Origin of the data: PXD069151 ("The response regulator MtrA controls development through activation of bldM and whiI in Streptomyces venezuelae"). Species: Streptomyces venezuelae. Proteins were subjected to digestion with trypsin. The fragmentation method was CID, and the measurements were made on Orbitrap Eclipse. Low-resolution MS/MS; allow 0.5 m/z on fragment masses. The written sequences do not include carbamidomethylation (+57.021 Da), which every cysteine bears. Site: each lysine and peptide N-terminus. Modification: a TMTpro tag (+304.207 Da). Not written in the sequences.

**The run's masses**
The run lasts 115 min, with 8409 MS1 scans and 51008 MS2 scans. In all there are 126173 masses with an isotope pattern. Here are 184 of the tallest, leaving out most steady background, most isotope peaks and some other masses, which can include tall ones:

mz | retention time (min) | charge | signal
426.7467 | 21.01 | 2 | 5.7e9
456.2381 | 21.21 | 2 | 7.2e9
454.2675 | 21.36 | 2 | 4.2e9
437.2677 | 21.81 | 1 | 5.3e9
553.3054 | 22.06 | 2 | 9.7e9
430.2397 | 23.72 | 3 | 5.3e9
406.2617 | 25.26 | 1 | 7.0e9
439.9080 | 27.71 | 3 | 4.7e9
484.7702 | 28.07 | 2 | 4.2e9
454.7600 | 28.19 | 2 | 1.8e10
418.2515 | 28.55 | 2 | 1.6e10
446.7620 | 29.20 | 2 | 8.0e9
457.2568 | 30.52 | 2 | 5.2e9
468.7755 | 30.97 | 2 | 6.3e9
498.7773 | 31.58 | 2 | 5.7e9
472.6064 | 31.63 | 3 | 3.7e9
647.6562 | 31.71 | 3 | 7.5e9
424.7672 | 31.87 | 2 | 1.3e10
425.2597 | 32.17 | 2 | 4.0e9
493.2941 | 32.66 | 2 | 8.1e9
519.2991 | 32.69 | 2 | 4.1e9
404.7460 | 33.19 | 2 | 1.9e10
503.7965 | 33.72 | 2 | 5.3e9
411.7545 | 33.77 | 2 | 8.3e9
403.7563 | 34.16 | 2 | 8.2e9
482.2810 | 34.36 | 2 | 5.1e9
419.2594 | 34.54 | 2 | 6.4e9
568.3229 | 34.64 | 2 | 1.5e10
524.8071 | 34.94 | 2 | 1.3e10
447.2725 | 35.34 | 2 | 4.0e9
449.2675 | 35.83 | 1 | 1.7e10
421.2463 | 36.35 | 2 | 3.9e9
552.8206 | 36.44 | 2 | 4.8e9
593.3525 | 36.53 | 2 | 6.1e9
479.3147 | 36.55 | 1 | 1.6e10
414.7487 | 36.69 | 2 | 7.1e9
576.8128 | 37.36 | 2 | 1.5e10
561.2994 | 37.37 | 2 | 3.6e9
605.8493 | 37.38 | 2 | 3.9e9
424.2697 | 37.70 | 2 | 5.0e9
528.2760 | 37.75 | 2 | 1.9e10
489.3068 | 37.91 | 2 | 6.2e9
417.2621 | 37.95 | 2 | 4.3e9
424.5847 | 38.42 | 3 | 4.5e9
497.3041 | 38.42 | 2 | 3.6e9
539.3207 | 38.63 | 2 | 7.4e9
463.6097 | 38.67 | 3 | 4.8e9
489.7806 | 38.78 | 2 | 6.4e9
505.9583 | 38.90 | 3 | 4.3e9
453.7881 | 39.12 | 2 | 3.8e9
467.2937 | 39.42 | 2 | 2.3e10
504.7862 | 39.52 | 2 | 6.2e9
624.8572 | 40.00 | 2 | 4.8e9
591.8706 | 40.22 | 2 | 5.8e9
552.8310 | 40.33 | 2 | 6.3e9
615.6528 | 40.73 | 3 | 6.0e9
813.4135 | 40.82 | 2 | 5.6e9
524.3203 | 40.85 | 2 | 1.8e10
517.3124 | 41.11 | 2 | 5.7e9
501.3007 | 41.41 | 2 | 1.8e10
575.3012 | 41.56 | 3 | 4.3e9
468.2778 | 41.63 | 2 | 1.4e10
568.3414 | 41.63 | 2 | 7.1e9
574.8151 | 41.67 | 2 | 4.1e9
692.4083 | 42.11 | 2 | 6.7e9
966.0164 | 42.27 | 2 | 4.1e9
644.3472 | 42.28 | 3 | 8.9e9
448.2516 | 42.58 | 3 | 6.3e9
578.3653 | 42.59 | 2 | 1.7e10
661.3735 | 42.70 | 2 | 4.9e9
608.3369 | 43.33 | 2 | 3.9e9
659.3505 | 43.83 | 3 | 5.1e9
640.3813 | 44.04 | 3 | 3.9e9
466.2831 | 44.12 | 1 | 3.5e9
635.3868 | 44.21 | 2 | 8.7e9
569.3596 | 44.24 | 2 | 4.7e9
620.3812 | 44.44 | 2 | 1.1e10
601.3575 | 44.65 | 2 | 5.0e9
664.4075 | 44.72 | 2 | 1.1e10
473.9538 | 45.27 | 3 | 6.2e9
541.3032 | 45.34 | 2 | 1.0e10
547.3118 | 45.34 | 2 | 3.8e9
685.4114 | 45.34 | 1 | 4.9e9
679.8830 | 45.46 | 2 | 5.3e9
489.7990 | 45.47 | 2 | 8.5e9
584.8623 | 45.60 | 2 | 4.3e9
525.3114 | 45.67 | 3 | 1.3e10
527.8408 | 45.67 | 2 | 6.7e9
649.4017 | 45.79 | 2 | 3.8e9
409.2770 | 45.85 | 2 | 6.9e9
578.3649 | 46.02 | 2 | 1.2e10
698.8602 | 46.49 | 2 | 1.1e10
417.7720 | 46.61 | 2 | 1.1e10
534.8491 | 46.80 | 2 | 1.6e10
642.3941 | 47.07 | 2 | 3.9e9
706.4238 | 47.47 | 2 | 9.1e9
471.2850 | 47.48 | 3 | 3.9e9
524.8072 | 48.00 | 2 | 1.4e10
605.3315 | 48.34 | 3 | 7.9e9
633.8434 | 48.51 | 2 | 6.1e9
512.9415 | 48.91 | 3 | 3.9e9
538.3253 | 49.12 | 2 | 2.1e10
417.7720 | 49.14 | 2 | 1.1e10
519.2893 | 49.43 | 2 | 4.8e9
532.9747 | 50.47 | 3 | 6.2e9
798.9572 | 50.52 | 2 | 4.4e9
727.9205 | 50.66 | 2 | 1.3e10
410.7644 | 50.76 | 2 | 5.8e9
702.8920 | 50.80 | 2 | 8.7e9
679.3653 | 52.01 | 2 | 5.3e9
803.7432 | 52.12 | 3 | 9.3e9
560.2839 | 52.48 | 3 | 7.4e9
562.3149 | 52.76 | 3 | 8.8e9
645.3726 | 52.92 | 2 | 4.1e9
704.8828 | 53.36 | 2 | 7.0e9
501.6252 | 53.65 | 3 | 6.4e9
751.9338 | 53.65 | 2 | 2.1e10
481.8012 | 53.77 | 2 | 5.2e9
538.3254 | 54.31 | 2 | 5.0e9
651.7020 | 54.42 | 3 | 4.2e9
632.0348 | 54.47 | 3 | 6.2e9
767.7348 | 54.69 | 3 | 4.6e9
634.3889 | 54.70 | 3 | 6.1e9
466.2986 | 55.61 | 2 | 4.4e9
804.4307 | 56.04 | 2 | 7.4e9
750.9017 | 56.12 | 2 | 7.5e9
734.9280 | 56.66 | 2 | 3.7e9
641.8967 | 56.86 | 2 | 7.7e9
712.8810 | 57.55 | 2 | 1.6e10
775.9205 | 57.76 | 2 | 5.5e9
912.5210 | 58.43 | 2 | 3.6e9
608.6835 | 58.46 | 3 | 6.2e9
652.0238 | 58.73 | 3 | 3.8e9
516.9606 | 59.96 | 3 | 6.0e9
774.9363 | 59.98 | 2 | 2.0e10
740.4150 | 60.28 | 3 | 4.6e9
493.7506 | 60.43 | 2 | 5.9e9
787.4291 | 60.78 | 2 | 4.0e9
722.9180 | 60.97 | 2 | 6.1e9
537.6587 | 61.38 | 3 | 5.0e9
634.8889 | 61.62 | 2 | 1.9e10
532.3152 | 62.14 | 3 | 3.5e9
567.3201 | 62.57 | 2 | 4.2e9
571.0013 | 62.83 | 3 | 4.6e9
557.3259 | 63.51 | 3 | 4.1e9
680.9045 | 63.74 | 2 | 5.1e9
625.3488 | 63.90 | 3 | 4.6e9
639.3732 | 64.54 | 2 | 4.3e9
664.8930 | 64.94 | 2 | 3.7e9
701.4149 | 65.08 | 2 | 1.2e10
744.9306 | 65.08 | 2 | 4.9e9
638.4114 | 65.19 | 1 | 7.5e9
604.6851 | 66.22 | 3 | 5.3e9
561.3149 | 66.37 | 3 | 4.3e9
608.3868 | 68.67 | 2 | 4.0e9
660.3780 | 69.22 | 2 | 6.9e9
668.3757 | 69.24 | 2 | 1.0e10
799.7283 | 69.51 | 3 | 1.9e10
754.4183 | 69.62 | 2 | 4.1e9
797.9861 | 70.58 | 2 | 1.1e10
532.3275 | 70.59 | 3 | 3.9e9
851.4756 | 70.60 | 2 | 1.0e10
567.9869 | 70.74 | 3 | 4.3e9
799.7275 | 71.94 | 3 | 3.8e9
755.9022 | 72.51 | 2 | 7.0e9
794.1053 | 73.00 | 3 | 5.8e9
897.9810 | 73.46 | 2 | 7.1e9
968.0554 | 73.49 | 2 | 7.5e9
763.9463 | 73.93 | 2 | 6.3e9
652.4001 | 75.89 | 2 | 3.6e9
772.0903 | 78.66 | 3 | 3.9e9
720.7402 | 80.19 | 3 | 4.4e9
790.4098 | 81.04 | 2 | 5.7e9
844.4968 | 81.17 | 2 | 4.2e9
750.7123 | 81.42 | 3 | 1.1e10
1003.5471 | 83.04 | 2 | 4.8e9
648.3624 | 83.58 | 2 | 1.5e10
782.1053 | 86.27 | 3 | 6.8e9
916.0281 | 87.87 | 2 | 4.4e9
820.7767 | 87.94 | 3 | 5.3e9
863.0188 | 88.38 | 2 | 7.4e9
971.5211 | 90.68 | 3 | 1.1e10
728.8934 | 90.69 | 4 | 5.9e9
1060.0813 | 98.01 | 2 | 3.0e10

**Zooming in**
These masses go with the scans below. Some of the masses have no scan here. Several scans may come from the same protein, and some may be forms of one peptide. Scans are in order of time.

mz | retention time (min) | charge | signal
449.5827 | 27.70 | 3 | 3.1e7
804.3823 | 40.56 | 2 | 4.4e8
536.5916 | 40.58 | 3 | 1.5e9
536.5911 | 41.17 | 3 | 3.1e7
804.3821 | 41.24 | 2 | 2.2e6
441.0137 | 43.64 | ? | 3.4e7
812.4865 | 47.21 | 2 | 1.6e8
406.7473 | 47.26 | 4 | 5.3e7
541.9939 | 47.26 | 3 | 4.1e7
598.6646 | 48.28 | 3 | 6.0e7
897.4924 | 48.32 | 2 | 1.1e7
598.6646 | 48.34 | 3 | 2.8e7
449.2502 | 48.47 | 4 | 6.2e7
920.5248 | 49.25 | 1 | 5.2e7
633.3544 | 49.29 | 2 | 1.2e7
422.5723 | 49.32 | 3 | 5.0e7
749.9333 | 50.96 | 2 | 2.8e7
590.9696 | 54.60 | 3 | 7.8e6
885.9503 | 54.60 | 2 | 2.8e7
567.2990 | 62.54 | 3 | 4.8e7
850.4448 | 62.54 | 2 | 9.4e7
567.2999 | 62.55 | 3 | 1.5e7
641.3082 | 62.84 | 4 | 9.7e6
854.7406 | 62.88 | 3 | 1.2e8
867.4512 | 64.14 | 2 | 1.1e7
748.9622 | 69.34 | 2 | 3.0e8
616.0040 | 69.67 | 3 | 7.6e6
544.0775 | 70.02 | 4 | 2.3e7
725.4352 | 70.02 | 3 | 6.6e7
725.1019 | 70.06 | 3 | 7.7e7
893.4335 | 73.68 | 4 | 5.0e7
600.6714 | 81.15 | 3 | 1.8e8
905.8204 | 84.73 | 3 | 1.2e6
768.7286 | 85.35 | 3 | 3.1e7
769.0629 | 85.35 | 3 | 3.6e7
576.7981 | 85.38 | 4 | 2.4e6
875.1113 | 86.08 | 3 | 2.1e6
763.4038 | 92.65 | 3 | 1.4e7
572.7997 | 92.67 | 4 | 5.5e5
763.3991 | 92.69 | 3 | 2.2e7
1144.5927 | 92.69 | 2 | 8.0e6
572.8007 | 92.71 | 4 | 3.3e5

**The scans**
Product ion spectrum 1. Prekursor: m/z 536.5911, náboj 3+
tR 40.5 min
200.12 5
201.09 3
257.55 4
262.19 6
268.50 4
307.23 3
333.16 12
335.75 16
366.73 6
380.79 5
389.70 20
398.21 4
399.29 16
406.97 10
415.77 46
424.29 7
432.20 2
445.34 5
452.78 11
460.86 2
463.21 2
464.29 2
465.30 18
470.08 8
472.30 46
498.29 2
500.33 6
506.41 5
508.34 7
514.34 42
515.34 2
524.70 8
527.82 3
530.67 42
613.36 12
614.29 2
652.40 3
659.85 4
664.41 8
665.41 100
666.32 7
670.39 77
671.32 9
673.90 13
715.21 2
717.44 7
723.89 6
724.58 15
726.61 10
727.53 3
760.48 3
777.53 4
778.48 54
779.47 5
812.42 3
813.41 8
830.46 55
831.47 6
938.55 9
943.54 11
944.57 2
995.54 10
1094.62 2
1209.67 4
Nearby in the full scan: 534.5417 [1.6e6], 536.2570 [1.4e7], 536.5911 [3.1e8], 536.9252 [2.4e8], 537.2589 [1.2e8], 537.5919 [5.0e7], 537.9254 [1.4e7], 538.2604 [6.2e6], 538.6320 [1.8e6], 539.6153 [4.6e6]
Proposed peptide: CAELCGVDHSR
Posterior probability: 99%
Assigned peaks: y2 (262.19), y5^2+ (307.23), b3^2+ (333.16), y6^2+ (335.75), b4^2+ (389.70), y3 (399.29), y7-H2O^2+ (406.97), y7^2+ (415.77), b1 (465.30), y8^2+ (472.30), b6^2+ (498.29), a2 (508.34), y4 (514.34), y4 iso1 (515.34), y9-H2O^2+ (527.82), precursor-H2O^3+ (530.67), y5 (613.36), y5 iso1 (614.29), y6-H2O (652.40), b3 (665.41), b3 iso1 (666.32), y6 (670.39), y6 iso1 (671.32), b9^2+ (673.90), b10^2+ (717.44), b4-H2O (760.48), b4 (778.48), b4 iso1 (779.47), y7-H2O (812.42), y7-NH3 (813.41), y7 (830.46), y7 iso1 (831.47), b5 (938.55), y8 (943.54), y8 iso1 (944.57), b6 (995.54), b7 (1094.62), b8 (1209.67)

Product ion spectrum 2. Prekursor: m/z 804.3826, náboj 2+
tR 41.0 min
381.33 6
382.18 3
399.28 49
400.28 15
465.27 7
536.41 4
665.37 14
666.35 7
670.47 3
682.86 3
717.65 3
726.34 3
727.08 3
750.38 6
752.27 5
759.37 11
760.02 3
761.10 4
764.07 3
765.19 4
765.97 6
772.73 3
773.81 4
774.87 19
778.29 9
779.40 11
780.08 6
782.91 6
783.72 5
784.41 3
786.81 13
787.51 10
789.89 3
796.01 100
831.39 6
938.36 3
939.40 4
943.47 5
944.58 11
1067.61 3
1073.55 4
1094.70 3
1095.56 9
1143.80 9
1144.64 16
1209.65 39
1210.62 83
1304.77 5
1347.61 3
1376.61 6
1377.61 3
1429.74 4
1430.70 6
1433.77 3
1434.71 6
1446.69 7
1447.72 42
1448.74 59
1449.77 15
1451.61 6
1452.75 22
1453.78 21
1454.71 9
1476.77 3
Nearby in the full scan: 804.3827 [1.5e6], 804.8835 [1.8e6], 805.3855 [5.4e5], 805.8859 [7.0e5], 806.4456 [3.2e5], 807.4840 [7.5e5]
Same neutral mass as scan 1, at another charge. Recurring here: that scan's b3, b4, b5, b7, b8, y3, y6 and y8.
Proposed peptide: CAELCGVDHSR
Posterior probability: 99%
Assigned peaks: y3-H2O (381.33), y3 (399.28), y3 iso1 (400.28), b1 (465.27), b2 (536.41), b3 (665.37), b3 iso1 (666.35), y6 (670.47), a4 (750.38), b4 (778.29), b5 (938.36), y8 (943.47), b7 (1094.70), b8 (1209.65), b10 (1433.77)

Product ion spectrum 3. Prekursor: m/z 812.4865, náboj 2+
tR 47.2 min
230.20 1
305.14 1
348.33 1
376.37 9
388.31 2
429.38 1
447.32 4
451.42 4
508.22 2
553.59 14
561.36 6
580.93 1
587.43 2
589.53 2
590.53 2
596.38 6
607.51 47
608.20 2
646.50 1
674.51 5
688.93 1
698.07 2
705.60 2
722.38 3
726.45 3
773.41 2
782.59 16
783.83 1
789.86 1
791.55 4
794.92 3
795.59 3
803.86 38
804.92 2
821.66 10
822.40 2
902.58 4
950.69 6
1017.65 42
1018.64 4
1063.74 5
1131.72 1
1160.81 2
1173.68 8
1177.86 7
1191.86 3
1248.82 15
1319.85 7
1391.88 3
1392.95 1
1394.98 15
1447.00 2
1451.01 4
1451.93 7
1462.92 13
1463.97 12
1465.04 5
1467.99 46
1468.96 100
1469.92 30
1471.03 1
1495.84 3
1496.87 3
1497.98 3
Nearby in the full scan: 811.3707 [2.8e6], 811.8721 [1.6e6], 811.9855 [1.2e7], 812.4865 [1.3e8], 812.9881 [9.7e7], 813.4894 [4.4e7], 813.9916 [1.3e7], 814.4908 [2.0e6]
Proposed peptide: AANIEVDRK
Posterior probability: 99%
Assigned peaks: a1 (348.33), b1 (376.37), b2-H2O (429.38), b2 (447.32), y1 (451.42), b3 (561.36), b8^2+ (587.43), y2 (607.51), b4 (674.51), precursor-H2O^2+ (803.86), y4 (821.66), b6 (902.58), y5 (950.69), b7 (1017.65), b7 iso1 (1018.64), y6 (1063.74), b8 (1173.68), y7 (1177.86), y8 (1248.82)

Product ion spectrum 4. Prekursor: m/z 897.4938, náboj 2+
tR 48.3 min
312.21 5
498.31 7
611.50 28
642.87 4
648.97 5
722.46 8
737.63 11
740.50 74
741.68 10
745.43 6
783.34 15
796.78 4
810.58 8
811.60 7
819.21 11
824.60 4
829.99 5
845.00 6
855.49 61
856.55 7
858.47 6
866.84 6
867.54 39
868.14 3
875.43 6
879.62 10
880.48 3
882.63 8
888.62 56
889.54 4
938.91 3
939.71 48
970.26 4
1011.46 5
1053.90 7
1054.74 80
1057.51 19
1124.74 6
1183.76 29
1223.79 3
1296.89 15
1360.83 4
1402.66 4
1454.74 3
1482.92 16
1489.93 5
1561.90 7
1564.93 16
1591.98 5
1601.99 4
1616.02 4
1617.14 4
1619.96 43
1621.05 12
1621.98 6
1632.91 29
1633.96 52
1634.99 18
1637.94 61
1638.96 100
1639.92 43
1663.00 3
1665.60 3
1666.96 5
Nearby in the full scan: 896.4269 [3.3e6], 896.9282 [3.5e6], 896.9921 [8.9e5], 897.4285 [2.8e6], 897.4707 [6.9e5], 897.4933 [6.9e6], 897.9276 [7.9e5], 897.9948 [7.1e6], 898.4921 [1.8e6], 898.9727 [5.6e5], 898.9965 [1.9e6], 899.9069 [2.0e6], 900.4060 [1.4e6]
Proposed peptide: KSDDELWHR
Posterior probability: 99%
Assigned peaks: y2 (312.21), y3 (498.31), y4 (611.50), b6^2+ (648.97), y5-H2O (722.46), b1 (737.63), y5 (740.50), y5 iso1 (741.68), a2 (796.78), b8^2+ (810.58), b2 (824.60), y6 (855.49), y6 iso1 (856.55), precursor-H2O^2+ (888.62), b3 (939.71), b4 (1054.74), y8 (1057.51), b5 (1183.76), b6 (1296.89), b7 (1482.92), a8 (1591.98), b8-H2O (1601.99), b8 (1619.96), b8 iso1 (1621.05)

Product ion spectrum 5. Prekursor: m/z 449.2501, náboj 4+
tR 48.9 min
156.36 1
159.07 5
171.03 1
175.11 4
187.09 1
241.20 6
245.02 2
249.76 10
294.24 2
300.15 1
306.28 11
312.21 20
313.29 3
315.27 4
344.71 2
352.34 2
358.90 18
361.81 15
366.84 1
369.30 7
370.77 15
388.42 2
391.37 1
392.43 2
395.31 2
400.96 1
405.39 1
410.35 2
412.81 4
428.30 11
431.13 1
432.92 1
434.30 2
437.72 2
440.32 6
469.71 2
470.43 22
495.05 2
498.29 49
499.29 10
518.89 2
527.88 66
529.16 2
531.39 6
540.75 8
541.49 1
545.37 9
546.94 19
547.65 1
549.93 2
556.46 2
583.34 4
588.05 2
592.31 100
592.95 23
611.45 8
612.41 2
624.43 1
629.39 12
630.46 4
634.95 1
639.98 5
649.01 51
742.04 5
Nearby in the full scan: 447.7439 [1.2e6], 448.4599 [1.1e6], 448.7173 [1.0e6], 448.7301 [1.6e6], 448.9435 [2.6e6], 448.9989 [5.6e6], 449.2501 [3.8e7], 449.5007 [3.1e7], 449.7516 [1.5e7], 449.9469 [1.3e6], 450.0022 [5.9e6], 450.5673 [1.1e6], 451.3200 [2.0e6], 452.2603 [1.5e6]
Same neutral mass as scan 4, in a different charge state. Shared peaks include that scan's b6^2+, y2, y3 and y4.
Proposed peptide: KSDDELWHR
Posterior probability: 99%
Assigned peaks: imm. W (159.07), y1 (175.11), y3^2+ (249.76), y4^2+ (306.28), y2 (312.21), y5-H2O^2+ (361.81), b1^2+ (369.30), y5^2+ (370.77), b2^2+ (412.81), y6^2+ (428.30), b3^2+ (470.43), y3 (498.29), y3 iso1 (499.29), b4^2+ (527.88), b8^3+ (540.75), b5^2+ (592.31), y4 (611.45), y4 iso1 (612.41), b6^2+ (649.01), b7^2+ (742.04)

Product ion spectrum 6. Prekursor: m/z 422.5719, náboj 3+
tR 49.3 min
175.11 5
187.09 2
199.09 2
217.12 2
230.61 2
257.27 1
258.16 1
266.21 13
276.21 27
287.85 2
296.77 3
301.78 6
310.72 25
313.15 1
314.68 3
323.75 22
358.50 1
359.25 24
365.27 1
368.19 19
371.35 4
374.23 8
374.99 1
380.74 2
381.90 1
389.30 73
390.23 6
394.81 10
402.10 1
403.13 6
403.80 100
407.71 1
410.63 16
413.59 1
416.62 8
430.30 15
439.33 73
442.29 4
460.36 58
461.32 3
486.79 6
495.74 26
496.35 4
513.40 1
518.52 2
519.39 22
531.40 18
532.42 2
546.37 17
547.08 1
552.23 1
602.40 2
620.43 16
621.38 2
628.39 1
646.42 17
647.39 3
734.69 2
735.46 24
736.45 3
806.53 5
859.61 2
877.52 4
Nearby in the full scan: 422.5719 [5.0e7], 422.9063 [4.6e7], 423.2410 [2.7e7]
Proposed peptide: DVTDAALTR
Posterior probability: 99%
Assigned peaks: y1 (175.11), y4^2+ (230.61), y5^2+ (266.21), y2 (276.21), b3^2+ (310.72), y6^2+ (323.75), b4-H2O^2+ (359.25), b4^2+ (368.19), y3-H2O (371.35), y7^2+ (374.23), y3 (389.30), y3 iso1 (390.23), b5-H2O^2+ (394.81), b5^2+ (403.80), precursor-H2O^3+ (416.62), b6-H2O^2+ (430.30), b6^2+ (439.33), y4 (460.36), y4 iso1 (461.32), b7-H2O^2+ (486.79), b7^2+ (495.74), b2 (519.39), y5 (531.40), y5 iso1 (532.42), b8^2+ (546.37), b3 (620.43), b3 iso1 (621.38), y6 (646.42), y6 iso1 (647.39), b4 (735.46), b4 iso1 (736.45), b5 (806.53), b6 (877.52)

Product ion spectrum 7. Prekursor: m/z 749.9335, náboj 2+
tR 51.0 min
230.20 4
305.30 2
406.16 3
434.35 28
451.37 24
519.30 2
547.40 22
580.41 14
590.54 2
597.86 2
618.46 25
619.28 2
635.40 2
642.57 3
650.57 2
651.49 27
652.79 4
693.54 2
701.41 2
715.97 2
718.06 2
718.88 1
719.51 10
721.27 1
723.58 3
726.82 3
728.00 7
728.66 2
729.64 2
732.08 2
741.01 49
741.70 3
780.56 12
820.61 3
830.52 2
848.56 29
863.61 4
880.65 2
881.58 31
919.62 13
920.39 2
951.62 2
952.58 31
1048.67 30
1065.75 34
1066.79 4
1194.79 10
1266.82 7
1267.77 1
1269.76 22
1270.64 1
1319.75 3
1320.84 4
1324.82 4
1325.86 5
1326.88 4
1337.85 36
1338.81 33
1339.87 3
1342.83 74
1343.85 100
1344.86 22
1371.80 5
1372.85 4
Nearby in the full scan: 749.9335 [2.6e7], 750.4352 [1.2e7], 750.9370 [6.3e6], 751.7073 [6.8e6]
Proposed peptide: ELATEAEK
Posterior probability: 99%
Assigned peaks: b1 (434.35), y1 (451.37), a2 (519.30), b2 (547.40), y2 (580.41), b3 (618.46), b3 iso1 (619.28), y3 (651.49), b4 (719.51), precursor-H2O^2+ (741.01), y4 (780.56), a5 (820.61), b5-H2O (830.52), b5 (848.56), y5-H2O (863.61), y5 (881.58), b6 (919.62), y6 (952.58), b7 (1048.67), y7 (1065.75), y7 iso1 (1066.79)

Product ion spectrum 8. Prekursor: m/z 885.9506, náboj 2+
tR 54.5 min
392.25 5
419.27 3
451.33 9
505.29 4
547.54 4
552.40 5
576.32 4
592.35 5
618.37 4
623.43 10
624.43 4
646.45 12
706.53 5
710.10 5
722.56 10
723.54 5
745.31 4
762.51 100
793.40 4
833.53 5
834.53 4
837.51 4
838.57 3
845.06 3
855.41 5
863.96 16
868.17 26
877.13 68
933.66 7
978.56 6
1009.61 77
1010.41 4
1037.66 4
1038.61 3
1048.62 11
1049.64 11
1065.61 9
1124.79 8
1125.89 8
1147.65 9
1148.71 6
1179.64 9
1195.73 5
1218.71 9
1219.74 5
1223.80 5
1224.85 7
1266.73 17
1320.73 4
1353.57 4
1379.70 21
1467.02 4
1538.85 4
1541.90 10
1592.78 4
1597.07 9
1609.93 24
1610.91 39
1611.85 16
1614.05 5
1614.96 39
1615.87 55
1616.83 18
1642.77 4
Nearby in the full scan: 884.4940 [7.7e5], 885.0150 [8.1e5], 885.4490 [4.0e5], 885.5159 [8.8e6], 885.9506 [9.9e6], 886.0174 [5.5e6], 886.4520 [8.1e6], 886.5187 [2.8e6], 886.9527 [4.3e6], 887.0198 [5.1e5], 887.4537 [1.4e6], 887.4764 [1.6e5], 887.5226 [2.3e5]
Proposed peptide: SLSNSTDWGTTAAR
Posterior probability: 99%
Assigned peaks: b1 (392.25), b2 (505.29), y6 (576.32), b3 (592.35), b4 (706.53), y7 (762.51), b5 (793.40), precursor-H2O^2+ (877.13), y9 (978.56), b7 (1009.61), y10-NH3 (1048.62), y10 (1065.61), y11 (1179.64), b8 (1195.73), y12 (1266.73), y13 (1379.70), b13 (1597.07)

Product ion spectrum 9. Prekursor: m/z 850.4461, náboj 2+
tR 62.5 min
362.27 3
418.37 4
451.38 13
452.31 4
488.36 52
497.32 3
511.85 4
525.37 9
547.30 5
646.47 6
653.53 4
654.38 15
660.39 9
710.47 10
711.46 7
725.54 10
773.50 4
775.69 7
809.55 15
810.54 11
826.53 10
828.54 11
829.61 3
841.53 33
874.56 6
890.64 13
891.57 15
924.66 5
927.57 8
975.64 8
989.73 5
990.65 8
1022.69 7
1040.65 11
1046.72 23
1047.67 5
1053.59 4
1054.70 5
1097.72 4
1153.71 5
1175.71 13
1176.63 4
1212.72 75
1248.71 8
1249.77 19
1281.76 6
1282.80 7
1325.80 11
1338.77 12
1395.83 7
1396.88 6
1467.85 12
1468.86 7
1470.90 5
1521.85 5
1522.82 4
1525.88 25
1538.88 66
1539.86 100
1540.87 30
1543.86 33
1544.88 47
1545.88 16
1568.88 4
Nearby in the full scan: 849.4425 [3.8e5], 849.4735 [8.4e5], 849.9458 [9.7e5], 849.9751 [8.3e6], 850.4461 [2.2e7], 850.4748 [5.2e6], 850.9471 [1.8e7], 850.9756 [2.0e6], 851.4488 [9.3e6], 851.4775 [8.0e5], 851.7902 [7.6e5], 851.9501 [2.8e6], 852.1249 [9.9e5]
Proposed peptide: GYEATTLGDIAER
Posterior probability: 99%
Assigned peaks: b1 (362.27), y4 (488.36), a2 (497.32), b2 (525.37), b3 (654.38), y6 (660.39), b4 (725.54), y7 (773.50), b5-NH3 (809.55), b5 (826.53), precursor-H2O^2+ (841.53), y8 (874.56), b6 (927.57), y9 (975.64), b7-H2O (1022.69), b7 (1040.65), y10 (1046.72), y10 iso1 (1047.67), b8 (1097.72), y11 (1175.71), y11 iso1 (1176.63), b9 (1212.72), b10 (1325.80), y12 (1338.77), b11 (1396.88), b12 (1525.88)

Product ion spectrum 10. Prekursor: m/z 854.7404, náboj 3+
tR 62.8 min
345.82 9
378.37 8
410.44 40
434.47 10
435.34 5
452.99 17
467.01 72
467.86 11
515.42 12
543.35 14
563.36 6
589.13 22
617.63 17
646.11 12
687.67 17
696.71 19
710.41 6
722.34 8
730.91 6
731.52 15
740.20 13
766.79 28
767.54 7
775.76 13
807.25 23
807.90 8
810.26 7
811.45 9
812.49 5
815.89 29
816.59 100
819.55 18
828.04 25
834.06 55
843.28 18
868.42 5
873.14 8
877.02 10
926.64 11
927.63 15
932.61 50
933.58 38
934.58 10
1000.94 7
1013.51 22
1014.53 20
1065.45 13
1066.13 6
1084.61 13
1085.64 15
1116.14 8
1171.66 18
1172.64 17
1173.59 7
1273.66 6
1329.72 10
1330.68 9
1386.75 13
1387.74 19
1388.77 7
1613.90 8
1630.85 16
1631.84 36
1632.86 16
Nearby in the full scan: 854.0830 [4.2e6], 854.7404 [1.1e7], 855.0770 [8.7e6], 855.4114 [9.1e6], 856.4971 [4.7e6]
Proposed peptide: THM(ox)ELPFGGTSASDTFETGTR
Posterior probability: 99%
Assigned peaks: b3^2+ (345.82), a1 (378.37), b4^2+ (410.44), y4 (434.47), b5^2+ (467.01), a2 or b6^2+ (515.42), y5 (563.36), b7^2+ (589.13), b8^2+ (617.63), b9^2+ (646.11), b10-H2O^2+ (687.67), b10^2+ (696.71), y6 (710.41), b11-H2O^2+ (730.91), b11^2+ (740.20), y15^2+ (767.54), b12^2+ (775.76), y7 (811.45), y7 iso1 (812.49), y16^2+ (815.89), y8 (926.64), b5 (932.61), b5 iso1 (933.58), y9 (1013.51), b17^2+ (1065.45), y10 (1084.61), y11 (1171.66), y13 (1329.72), y13 iso1 (1330.68), y14 (1386.75), y16-NH3 (1613.90), y16 (1630.85)

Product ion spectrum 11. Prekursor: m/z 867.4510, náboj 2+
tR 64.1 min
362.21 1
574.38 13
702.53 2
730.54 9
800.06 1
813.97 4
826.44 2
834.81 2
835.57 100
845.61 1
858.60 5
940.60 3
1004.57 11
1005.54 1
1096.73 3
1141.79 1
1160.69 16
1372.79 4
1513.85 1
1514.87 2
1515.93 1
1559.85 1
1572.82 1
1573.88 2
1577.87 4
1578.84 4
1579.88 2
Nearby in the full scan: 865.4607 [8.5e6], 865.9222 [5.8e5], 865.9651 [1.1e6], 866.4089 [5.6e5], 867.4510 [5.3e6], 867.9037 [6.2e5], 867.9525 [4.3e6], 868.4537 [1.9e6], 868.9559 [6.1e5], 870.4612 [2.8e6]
Proposed peptide: GPDGVPAGWTAM(ox)VR
Posterior probability: 80%
Could also be: something unlisted (20%)
Assigned peaks: b3 (574.38), a5 (702.53), b5 (730.54), precursor-H2O^2+ (858.60), y9 (1004.57), y9 iso1 (1005.54), y11 (1160.69), y13 (1372.79), b13 (1559.85)

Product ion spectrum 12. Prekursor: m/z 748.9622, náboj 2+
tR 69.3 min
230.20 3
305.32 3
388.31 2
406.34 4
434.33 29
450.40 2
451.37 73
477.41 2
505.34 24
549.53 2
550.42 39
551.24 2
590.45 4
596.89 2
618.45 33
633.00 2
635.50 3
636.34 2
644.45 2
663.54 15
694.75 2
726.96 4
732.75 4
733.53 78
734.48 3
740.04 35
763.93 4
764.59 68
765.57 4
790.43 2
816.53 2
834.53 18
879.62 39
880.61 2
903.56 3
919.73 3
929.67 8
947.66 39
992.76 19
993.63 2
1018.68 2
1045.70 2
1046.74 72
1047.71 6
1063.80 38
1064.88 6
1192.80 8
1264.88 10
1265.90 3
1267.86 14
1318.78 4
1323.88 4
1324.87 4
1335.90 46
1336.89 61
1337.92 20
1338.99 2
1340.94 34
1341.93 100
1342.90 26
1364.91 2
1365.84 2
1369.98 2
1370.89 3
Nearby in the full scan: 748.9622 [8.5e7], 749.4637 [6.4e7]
Proposed peptide: EAIDTLVK
Posterior probability: 99%
Assigned peaks: a1 (406.34), b1 (434.33), y1 (451.37), a2 (477.41), b2 (505.34), y2 (550.42), y2 iso1 (551.24), a3 (590.45), b3 (618.45), y3 (663.54), b4 (733.53), b4 iso1 (734.48), precursor-H2O^2+ (740.04), y4 (764.59), y4 iso1 (765.57), b5-H2O (816.53), b5 (834.53), y5 (879.62), y5 iso1 (880.61), b6-H2O (929.67), b6 (947.66), y6 (992.76), y6 iso1 (993.63), a7 (1018.68), y7-H2O (1045.70), b7 (1046.74), b7 iso1 (1047.71), y7 (1063.80), y7 iso1 (1064.88)

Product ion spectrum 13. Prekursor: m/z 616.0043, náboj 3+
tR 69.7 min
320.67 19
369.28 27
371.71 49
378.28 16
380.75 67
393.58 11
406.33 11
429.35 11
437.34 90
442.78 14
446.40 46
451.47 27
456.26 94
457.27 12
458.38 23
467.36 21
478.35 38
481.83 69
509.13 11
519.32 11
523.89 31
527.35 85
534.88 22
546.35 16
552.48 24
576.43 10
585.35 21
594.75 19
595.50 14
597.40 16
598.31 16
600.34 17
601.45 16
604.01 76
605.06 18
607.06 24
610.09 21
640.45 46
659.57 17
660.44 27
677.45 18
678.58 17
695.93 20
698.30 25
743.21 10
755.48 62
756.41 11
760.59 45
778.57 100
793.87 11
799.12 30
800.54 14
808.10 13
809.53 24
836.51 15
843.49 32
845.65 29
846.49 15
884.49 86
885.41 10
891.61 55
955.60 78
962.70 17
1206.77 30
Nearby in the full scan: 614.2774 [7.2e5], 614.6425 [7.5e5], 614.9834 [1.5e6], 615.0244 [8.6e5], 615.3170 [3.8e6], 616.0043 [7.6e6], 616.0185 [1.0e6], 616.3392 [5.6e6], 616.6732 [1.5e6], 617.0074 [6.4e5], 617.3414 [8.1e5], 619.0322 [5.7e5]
Proposed peptide: TLGTTLAEDLASHGR
Posterior probability: 99%
Assigned peaks: y3 (369.28), y7^2+ or a1 (378.28), b1 (406.33), y8^2+ (442.78), y4 (456.26), y4 iso1 (457.27), y9^2+ (478.35), b7^2+ (481.83), y5 (527.35), y10^2+ (534.88), b8^2+ (546.35), b3 (576.43), y11^2+ (585.35), b9^2+ (604.01), precursor-H2O^3+ (610.09), y6 (640.45), b4-H2O (659.57), b10^2+ (660.44), b4 (677.45), b11^2+ (695.93), y7 (755.48), y7 iso1 (756.41), b5 (778.57), b13-H2O^2+ (799.12), b13^2+ (808.10), b14^2+ (836.51), y8 (884.49), y8 iso1 (885.41), b6 (891.61), y9 (955.60), b7 (962.70), b9 (1206.77)

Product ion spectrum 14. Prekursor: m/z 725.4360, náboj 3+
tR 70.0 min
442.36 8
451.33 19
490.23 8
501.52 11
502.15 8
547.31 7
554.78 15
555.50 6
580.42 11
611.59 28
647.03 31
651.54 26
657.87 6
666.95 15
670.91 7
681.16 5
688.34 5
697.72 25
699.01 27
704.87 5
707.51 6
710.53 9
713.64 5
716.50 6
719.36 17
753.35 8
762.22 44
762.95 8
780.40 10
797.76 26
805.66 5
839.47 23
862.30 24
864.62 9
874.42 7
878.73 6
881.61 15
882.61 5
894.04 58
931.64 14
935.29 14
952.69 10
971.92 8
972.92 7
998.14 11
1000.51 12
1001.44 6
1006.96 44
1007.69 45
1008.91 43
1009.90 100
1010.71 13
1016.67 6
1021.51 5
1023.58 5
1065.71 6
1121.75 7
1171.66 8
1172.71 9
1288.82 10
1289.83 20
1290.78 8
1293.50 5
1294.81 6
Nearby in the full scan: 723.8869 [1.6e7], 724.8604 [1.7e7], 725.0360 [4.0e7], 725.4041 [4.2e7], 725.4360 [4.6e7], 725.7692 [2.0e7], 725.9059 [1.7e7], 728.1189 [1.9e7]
Proposed peptide: LKEELATEAEK as its M+1 isotope
Posterior probability: 99%
Assigned peaks: y1 (451.33), y2 (580.42), b5^2+ (611.59), b6^2+ (647.03), y3 (651.54), b7^2+ (697.72), precursor-H2O^3+ (719.36), b8^2+ (762.22), y4 (780.40), b9^2+ (797.76), b10^2+ (862.30), y10^2+ (878.73), y5 (881.61), y5 iso1 (882.61), y6 (952.69), y7 (1065.71)

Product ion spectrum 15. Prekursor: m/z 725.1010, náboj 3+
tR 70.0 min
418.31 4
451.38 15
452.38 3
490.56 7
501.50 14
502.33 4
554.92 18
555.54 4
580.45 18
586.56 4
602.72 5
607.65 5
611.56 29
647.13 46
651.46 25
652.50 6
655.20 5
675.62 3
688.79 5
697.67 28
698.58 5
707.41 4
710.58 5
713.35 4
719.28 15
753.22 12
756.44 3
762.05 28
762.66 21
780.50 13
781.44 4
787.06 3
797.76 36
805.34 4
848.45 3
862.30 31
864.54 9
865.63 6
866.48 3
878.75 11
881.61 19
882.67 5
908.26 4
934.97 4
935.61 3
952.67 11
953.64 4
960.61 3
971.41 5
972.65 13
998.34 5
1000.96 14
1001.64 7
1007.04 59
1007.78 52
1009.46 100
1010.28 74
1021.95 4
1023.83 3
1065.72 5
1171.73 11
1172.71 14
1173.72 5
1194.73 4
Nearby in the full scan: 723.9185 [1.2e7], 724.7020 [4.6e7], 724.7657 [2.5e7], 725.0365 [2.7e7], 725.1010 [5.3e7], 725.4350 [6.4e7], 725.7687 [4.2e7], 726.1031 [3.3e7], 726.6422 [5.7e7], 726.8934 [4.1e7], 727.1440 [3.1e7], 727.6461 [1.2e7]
Relative to scan 7, the neutral mass is about 674.43 Da heavier. The peaks in common include that scan's y1, y2, y3, y4, y5, y6 and y7.
Proposed peptide: LKEELATEAEK
Posterior probability: 99%
Assigned peaks: b1 (418.31), y1 (451.38), y1 iso1 (452.38), b4^2+ (554.92), y2 (580.45), b5^2+ (611.56), b6^2+ (647.13), y3 (651.46), y3 iso1 (652.50), b7^2+ (697.67), precursor-H2O^3+ (719.28), b8-H2O^2+ (753.22), b8^2+ (762.05), y4 (780.50), y4 iso1 (781.44), b9^2+ (797.76), b10^2+ (862.30), y5-NH3 (864.54), y5-NH3 iso1 (865.63), y10^2+ (878.75), y5 (881.61), y5 iso1 (882.67), y6-NH3 (935.61), y6 (952.67), y6 iso1 (953.64), y7 (1065.72), y8 (1194.73)

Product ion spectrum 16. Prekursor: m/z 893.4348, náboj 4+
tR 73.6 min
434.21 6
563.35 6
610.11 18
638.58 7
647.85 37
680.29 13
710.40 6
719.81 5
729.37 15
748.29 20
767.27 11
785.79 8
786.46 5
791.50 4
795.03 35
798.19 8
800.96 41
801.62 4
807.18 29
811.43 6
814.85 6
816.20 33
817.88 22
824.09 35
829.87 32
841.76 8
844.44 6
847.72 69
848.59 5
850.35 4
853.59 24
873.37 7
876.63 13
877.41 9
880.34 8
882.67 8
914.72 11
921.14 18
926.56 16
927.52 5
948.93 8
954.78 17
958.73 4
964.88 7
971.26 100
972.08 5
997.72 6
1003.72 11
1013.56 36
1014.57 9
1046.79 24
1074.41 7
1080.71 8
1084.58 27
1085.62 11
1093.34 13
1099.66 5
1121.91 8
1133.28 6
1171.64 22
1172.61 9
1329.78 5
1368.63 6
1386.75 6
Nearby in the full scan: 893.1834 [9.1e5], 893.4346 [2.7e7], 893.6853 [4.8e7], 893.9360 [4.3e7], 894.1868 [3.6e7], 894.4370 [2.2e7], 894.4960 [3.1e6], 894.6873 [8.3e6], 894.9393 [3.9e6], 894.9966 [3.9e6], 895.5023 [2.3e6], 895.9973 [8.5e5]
Against scan 10, the neutral mass is about 1008.51 Da heavier. Recurring here: scan 10's y7, y8, y9, y10, y11, y13, y14 and y16^2+. Moved by the same mass, divided by the ion's charge: that scan's b4^2+ to 914.72 (b14^2+ here), b5^2+ to 971.26 (b15^2+ here), b7^2+ to 1093.34 (b17^2+ here).
Proposed peptide: YVIPGGVDAHTHM(ox)ELPFGGTSASDTFETGTR
Posterior probability: 90%
Could also be: YVIP(ox)GGVDAHTHMELPFGGTSASDTFETGTR (5%)
The doubt is over which residue is modified.
Assigned peaks (first sequence): y4 (434.21), y5 (563.35), b15^3+ (647.85), b16^3+ (680.29), y6 (710.40), b17^3+ (729.37), b18^3+ (748.29), b19^3+ or y15^2+ (767.27), b20^3+ (800.96), y16-H2O^2+ (807.18), y7 (811.43), y16^2+ (816.20), b21^3+ (829.87), b22^3+ (853.59), b23^3+ (882.67), b14^2+ (914.72), b24^3+ (921.14), y8 (926.56), y8 iso1 (927.52), b25^3+ (954.78), b15^2+ (971.26), b26^3+ (1003.72), y9 (1013.56), y9 iso1 (1014.57), b27^3+ (1046.79), y10 (1084.58), y10 iso1 (1085.62), b17^2+ (1093.34), y11 (1171.64), y11 iso1 (1172.61), y13 (1329.78), y14 (1386.75)

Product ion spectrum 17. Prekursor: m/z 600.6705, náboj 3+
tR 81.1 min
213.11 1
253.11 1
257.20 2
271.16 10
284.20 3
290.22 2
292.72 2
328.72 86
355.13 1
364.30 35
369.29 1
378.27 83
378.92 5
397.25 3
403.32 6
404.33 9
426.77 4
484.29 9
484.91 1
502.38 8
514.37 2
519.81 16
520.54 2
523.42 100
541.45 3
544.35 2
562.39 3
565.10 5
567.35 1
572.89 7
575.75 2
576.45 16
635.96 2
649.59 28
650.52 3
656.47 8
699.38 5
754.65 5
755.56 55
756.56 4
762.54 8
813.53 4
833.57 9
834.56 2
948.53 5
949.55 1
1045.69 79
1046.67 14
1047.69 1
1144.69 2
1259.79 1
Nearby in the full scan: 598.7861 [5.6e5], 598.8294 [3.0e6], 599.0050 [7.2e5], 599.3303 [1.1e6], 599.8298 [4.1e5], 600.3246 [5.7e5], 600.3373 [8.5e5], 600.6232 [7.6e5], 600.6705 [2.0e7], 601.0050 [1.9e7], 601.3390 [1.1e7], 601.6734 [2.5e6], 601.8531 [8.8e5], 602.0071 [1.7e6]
Proposed peptide: VHDVPDALFVLDR
Posterior probability: 99%
Assigned peaks: b2^2+ (271.16), y2 (290.22), b3^2+ (328.72), b4^2+ (378.27), y3 (403.32), b1 (404.33), b5^2+ (426.77), b6^2+ (484.29), y4 (502.38), y9-H2O^2+ (514.37), b7^2+ (519.81), y9^2+ (523.42), b2 (541.45), y10^2+ (572.89), b8^2+ (576.45), y5 (649.59), y5 iso1 (650.52), b3 (656.47), b4 (755.56), b4 iso1 (756.56), y6 (762.54), b12^2+ (813.53), y7 (833.57), y8 (948.53), y9 (1045.69), y9 iso1 (1046.67), y10 (1144.69), y11 (1259.79)

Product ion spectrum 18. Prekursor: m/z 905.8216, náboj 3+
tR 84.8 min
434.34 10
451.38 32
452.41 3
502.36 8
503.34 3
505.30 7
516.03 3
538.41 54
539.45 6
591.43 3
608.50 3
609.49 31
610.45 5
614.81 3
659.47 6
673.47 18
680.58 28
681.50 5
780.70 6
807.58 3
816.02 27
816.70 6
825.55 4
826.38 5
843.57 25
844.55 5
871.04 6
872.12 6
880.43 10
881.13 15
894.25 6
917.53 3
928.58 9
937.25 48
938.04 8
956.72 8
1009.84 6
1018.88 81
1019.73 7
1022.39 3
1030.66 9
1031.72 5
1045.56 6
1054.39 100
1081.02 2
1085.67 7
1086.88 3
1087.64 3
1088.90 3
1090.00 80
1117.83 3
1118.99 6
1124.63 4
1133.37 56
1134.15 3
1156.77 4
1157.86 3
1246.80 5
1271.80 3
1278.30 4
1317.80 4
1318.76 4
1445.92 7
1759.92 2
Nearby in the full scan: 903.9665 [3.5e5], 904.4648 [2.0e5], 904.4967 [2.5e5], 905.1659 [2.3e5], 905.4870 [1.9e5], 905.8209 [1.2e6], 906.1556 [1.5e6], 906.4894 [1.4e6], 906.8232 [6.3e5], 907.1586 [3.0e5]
Proposed peptide: none found

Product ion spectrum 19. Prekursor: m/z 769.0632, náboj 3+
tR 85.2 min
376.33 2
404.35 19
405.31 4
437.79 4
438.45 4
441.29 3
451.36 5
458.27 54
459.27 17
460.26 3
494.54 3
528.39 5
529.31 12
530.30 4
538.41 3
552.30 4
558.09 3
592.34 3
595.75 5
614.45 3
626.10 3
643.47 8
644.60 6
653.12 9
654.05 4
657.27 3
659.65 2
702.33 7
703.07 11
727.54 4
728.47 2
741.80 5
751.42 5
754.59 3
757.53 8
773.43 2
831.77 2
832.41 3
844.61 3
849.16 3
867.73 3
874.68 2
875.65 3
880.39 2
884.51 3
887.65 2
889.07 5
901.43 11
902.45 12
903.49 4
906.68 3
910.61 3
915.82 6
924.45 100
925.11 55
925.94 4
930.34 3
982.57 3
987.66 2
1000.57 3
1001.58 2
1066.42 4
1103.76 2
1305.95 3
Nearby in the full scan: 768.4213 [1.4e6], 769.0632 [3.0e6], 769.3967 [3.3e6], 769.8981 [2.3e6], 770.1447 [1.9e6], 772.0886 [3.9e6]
Proposed peptide: VPLLM(ox)LDSDVEENAPGER as its M+1 isotope
Posterior probability: 98%
Assigned peaks: a1 (376.33), b1 (404.35), b1 iso1 (405.31), y4-NH3 (441.29), y4 (458.27), y4 iso1 (459.27), y5 (529.31), y5 iso1 (530.30), b3 (614.45), y6 (643.47), b9^2+ (653.12), b4 (727.54), b4 iso1 (728.47), b5 (874.68), y8 (901.43), y16^2+ (902.45), b14^2+ (924.45), b6 (987.66), y9 (1000.57), y9 iso1 (1001.58)

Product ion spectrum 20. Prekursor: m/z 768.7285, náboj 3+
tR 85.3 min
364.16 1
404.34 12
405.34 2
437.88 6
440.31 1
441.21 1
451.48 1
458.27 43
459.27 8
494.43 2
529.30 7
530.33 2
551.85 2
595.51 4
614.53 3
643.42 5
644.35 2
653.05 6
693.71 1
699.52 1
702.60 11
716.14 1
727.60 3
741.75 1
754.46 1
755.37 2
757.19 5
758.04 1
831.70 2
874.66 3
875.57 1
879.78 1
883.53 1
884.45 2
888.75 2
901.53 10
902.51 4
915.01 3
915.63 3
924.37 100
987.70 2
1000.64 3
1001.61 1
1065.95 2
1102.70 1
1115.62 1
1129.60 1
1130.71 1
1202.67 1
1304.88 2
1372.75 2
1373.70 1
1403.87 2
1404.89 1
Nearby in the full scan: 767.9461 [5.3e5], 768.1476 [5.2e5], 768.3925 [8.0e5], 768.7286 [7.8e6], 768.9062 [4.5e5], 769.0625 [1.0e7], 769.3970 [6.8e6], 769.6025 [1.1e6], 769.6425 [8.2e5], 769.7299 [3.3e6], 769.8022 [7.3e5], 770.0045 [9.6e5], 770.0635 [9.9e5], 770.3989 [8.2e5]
Proposed peptide: VPLLM(ox)LDSDVEENAPGER
Posterior probability: 99%
Assigned peaks: b1 (404.34), b1 iso1 (405.34), b5^2+ (437.88), y4 (458.27), y4 iso1 (459.27), b6^2+ (494.43), y5 (529.30), y5 iso1 (530.33), b8^2+ (595.51), b3 (614.53), y6 (643.42), y6 iso1 (644.35), b9^2+ (653.05), b10^2+ (702.60), b4 (727.60), b5 (874.66), b5 iso1 (875.57), y8-NH3 (884.45), b13^2+ (888.75), y8 (901.53), b14-H2O^2+ (915.01), b14^2+ (924.37), y9 (1000.64), y9 iso1 (1001.61), y10 (1115.62), y11 (1202.67), b10 (1403.87), b10 iso1 (1404.89)

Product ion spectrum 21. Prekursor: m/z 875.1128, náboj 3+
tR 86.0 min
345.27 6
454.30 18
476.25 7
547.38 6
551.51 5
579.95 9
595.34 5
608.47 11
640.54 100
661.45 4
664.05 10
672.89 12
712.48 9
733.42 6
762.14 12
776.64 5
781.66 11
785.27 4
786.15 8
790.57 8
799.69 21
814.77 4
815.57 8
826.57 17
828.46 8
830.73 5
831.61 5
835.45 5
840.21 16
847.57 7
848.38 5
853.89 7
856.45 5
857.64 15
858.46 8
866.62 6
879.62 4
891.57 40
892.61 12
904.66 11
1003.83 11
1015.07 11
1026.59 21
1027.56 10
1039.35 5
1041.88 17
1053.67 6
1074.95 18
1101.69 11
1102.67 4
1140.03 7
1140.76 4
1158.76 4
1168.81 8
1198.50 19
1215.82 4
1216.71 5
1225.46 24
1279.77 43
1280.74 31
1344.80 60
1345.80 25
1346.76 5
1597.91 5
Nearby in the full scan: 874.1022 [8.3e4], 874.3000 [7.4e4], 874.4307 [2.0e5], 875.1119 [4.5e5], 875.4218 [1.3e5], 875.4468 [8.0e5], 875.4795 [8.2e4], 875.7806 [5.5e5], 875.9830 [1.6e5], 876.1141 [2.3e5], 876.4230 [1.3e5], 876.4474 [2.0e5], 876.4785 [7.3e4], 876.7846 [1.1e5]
Proposed peptide: ALGDETPLGGEPGVFNM(ox)AAMGLR
Posterior probability: 98%
Assigned peaks: y3 (345.27), y4 (476.25), y5 (547.38), b9^2+ (579.95), b10^2+ (608.47), y12^2+ (640.54), b4 (661.45), b11-H2O^2+ (664.05), b11^2+ (672.89), b12-H2O^2+ (712.48), y14^2+ (733.42), y15^2+ (762.14), b5 or b14-H2O^2+ (790.57), b14^2+ (799.69), y8 (879.62), b6 (891.57), b6 iso1 (892.61), b17^2+ (1003.83), y9 (1026.59), y9 iso1 (1027.56), b19^2+ (1074.95), b8 (1101.69), b8 iso1 (1102.67), b9-H2O (1140.76), b9 (1158.76), b21^2+ (1168.81), b10 (1215.82), b22^2+ (1225.46), y12 (1279.77), y12 iso1 (1280.74), b11 (1344.80), b11 iso1 (1345.80), b14 (1597.91)

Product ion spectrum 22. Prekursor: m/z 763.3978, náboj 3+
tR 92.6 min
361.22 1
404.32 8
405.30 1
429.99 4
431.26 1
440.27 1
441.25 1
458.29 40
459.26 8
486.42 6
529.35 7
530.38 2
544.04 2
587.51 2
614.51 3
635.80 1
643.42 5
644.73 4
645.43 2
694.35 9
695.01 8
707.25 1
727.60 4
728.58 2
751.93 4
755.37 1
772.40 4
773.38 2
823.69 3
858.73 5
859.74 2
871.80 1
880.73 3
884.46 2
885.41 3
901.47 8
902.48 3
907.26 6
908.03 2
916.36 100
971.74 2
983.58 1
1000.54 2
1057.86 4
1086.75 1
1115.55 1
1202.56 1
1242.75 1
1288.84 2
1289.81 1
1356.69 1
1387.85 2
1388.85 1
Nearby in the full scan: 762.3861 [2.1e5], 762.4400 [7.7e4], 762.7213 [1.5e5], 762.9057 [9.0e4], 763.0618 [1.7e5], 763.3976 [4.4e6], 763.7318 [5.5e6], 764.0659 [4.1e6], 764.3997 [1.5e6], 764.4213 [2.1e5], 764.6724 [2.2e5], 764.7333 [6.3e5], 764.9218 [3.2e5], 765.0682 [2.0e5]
Against scan 20, this peptide measures about 15.99 Da lighter. The peaks in common include scan 20's b4, y4, y5, y6, y8, y9, y10 and y11. Shifted by that mass, divided by the ion's charge: scan 20's b5 to 858.73, b6^2+ to 486.42, b10 to 1387.85, b10^2+ to 694.35, b13^2+ to 880.73.
Proposed peptide: VPLLMLDSDVEENAPGER
Posterior probability: 99%
Assigned peaks: b1 (404.32), b1 iso1 (405.30), y4 (458.29), y4 iso1 (459.26), b6^2+ (486.42), y5 (529.35), y5 iso1 (530.38), b3 (614.51), y6 (643.42), b10^2+ (694.35), b4 (727.60), b4 iso1 (728.58), y7 (772.40), y7 iso1 (773.38), b12^2+ (823.69), b5 (858.73), b5 iso1 (859.74), b13^2+ (880.73), y8-NH3 (884.46), y8 (901.47), y8 iso1 (902.48), b14-H2O^2+ (907.26), b14^2+ (916.36), b6 (971.74), y9 (1000.54), b17^2+ (1057.86), b7 (1086.75), y10 (1115.55), y11 (1202.56), b9 (1288.84), b9 iso1 (1289.81), b10 (1387.85), b10 iso1 (1388.85)

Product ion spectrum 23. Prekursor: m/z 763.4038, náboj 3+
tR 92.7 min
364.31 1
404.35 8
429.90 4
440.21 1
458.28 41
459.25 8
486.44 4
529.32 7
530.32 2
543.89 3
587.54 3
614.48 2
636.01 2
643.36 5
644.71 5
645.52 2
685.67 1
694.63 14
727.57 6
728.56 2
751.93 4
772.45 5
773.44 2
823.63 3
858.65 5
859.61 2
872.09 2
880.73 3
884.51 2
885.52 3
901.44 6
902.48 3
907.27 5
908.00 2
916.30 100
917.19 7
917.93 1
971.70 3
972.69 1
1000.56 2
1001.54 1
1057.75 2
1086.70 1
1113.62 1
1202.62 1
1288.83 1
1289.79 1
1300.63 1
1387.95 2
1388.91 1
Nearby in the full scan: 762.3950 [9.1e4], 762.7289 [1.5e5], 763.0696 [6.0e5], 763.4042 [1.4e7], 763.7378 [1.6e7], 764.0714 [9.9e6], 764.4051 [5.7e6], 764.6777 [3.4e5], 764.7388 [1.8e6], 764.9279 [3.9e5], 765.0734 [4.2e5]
The same precursor as scan 22 and at about the same time. Recurring here: that scan's b17^2+, y4, y5, y6, y7, y8, y9 and y11.
Proposed peptide: VPLLMLDSDVEENAPGER
Posterior probability: 90%
Assigned peaks: b1 (404.35), y4 (458.28), y4 iso1 (459.25), y5 (529.32), y5 iso1 (530.32), b7^2+ (543.89), b3 (614.48), y6 (643.36), b10^2+ (694.63), b4 (727.57), b4 iso1 (728.56), y7 (772.45), y7 iso1 (773.44), b12^2+ (823.63), b5 (858.65), b5 iso1 (859.61), b13^2+ (880.73), y8-NH3 (884.51), y16-H2O^2+ (885.52), y8 (901.44), y8 iso1 (902.48), b14-H2O^2+ (907.27), b14^2+ (916.30), b6 (971.70), b6 iso1 (972.69), y9 (1000.56), y9 iso1 (1001.54), b17^2+ (1057.75), b7 (1086.70), y11 (1202.62)

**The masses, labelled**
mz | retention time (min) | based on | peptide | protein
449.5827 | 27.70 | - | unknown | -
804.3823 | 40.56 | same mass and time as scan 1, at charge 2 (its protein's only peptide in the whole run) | CAELCGVDHSR | coxB (rests on one peptide)
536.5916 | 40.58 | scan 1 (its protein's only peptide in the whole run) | CAELCGVDHSR | coxB (rests on one peptide)
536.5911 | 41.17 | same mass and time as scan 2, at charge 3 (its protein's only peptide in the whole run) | CAELCGVDHSR | coxB (rests on one peptide)
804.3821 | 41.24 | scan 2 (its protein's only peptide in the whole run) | CAELCGVDHSR | coxB (rests on one peptide)
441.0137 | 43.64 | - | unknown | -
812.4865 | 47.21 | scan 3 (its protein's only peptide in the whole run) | AANIEVDRK | rplT (rests on one peptide)
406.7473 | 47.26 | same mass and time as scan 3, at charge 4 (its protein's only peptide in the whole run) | AANIEVDRK | rplT (rests on one peptide)
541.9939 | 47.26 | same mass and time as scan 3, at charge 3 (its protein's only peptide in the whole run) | AANIEVDRK | rplT (rests on one peptide)
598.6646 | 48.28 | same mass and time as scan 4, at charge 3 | KSDDELWHR | DUF349 domain-containing protein (A0A5P2AZR3)
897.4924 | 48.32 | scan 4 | KSDDELWHR | DUF349 domain-containing protein (A0A5P2AZR3)
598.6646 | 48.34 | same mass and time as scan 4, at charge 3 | KSDDELWHR | DUF349 domain-containing protein (A0A5P2AZR3)
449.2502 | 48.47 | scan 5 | KSDDELWHR | DUF349 domain-containing protein (A0A5P2AZR3)
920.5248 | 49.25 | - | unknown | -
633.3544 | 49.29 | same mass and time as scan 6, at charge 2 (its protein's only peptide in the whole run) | DVTDAALTR | 3-hydroxybutyryl-CoA dehydrogenase (A0A5P2AQA1) (rests on one peptide)
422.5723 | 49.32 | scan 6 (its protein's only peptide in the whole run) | DVTDAALTR | 3-hydroxybutyryl-CoA dehydrogenase (A0A5P2AQA1) (rests on one peptide)
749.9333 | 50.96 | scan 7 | ELATEAEK | DUF349 domain-containing protein (A0A5P2AZR3)
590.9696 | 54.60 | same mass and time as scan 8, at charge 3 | SLSNSTDWGTTAAR | DUF349 domain-containing protein (A0A5P2AZR3)
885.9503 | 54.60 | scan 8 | SLSNSTDWGTTAAR | DUF349 domain-containing protein (A0A5P2AZR3)
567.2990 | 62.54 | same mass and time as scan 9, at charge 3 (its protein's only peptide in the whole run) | GYEATTLGDIAER | TetR family transcriptional regulator (A0A5P2AZG2) (rests on one peptide)
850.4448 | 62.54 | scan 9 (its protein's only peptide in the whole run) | GYEATTLGDIAER | TetR family transcriptional regulator (A0A5P2AZG2) (rests on one peptide)
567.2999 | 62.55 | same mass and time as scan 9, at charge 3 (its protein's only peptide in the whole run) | GYEATTLGDIAER | TetR family transcriptional regulator (A0A5P2AZG2) (rests on one peptide)
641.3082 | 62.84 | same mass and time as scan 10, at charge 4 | THM(ox)ELPFGGTSASDTFETGTR | hydA
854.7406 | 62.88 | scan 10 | THM(ox)ELPFGGTSASDTFETGTR | hydA
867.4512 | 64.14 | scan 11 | GPDGVPAGWTAM(ox)VR (uncertain) | glycogen phosphorylase (A0A5P2AS79), if the peptide is right
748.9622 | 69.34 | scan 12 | EAIDTLVK | Sporulation protein (A0A5P2D9W3)
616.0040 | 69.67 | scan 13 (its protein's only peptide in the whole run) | TLGTTLAEDLASHGR | Acetylhydrolase (A0A5P2AWE6) (rests on one peptide)
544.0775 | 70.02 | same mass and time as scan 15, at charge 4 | LKEELATEAEK | DUF349 domain-containing protein (A0A5P2AZR3)
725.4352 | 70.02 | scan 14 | LKEELATEAEK as its M+1 isotope | DUF349 domain-containing protein (A0A5P2AZR3)
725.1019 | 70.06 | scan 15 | LKEELATEAEK | DUF349 domain-containing protein (A0A5P2AZR3)
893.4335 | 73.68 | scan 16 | YVIPGGVDAHTHM(ox)ELPFGGTSASDTFETGTR (site uncertain) | hydA
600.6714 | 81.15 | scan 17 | VHDVPDALFVLDR | Sporulation protein (A0A5P2D9W3)
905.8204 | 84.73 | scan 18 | unknown | -
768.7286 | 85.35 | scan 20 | VPLLM(ox)LDSDVEENAPGER | glycogen phosphorylase (A0A5P2AS79)
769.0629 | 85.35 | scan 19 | VPLLM(ox)LDSDVEENAPGER as its M+1 isotope | glycogen phosphorylase (A0A5P2AS79)
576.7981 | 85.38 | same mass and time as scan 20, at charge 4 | VPLLM(ox)LDSDVEENAPGER | glycogen phosphorylase (A0A5P2AS79)
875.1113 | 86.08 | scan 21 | ALGDETPLGGEPGVFNM(ox)AAMGLR | glycogen phosphorylase (A0A5P2AS79)
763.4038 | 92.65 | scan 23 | VPLLMLDSDVEENAPGER | glycogen phosphorylase (A0A5P2AS79)
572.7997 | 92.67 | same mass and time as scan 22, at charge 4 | VPLLMLDSDVEENAPGER | glycogen phosphorylase (A0A5P2AS79)
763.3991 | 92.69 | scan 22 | VPLLMLDSDVEENAPGER | glycogen phosphorylase (A0A5P2AS79)
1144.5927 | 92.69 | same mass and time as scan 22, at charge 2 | VPLLMLDSDVEENAPGER | glycogen phosphorylase (A0A5P2AS79)
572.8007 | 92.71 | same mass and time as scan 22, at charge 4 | VPLLMLDSDVEENAPGER | glycogen phosphorylase (A0A5P2AS79)

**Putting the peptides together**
- Scans 4, 5, 7, 8, 14 and 15: 4 peptides of DUF349 domain-containing protein (DEJ46_32530, A0A5P2AZR3). These scans cover residues 164-172, 211-224 and 278-288 of its 409 residues.
- Scans 10 and 16: 2 peptides of Dihydropyrimidinase (hydA, A0A5P2DQH3). These scans cover residues 56-86 of its 466 residues.
- Scans 12 and 17: 2 peptides of Sporulation protein (DEJ50_30545, A0A5P2D9W3). These scans cover residues 326-338 and 694-701 of its 838 residues.
- Scans 19, 20, 21, 22 and 23: 2 peptides of glycogen phosphorylase (DEJ46_11930, A0A5P2AS79). These scans cover residues 214-231 and 351-373 of its 851 residues. Scan 11 may belong here too.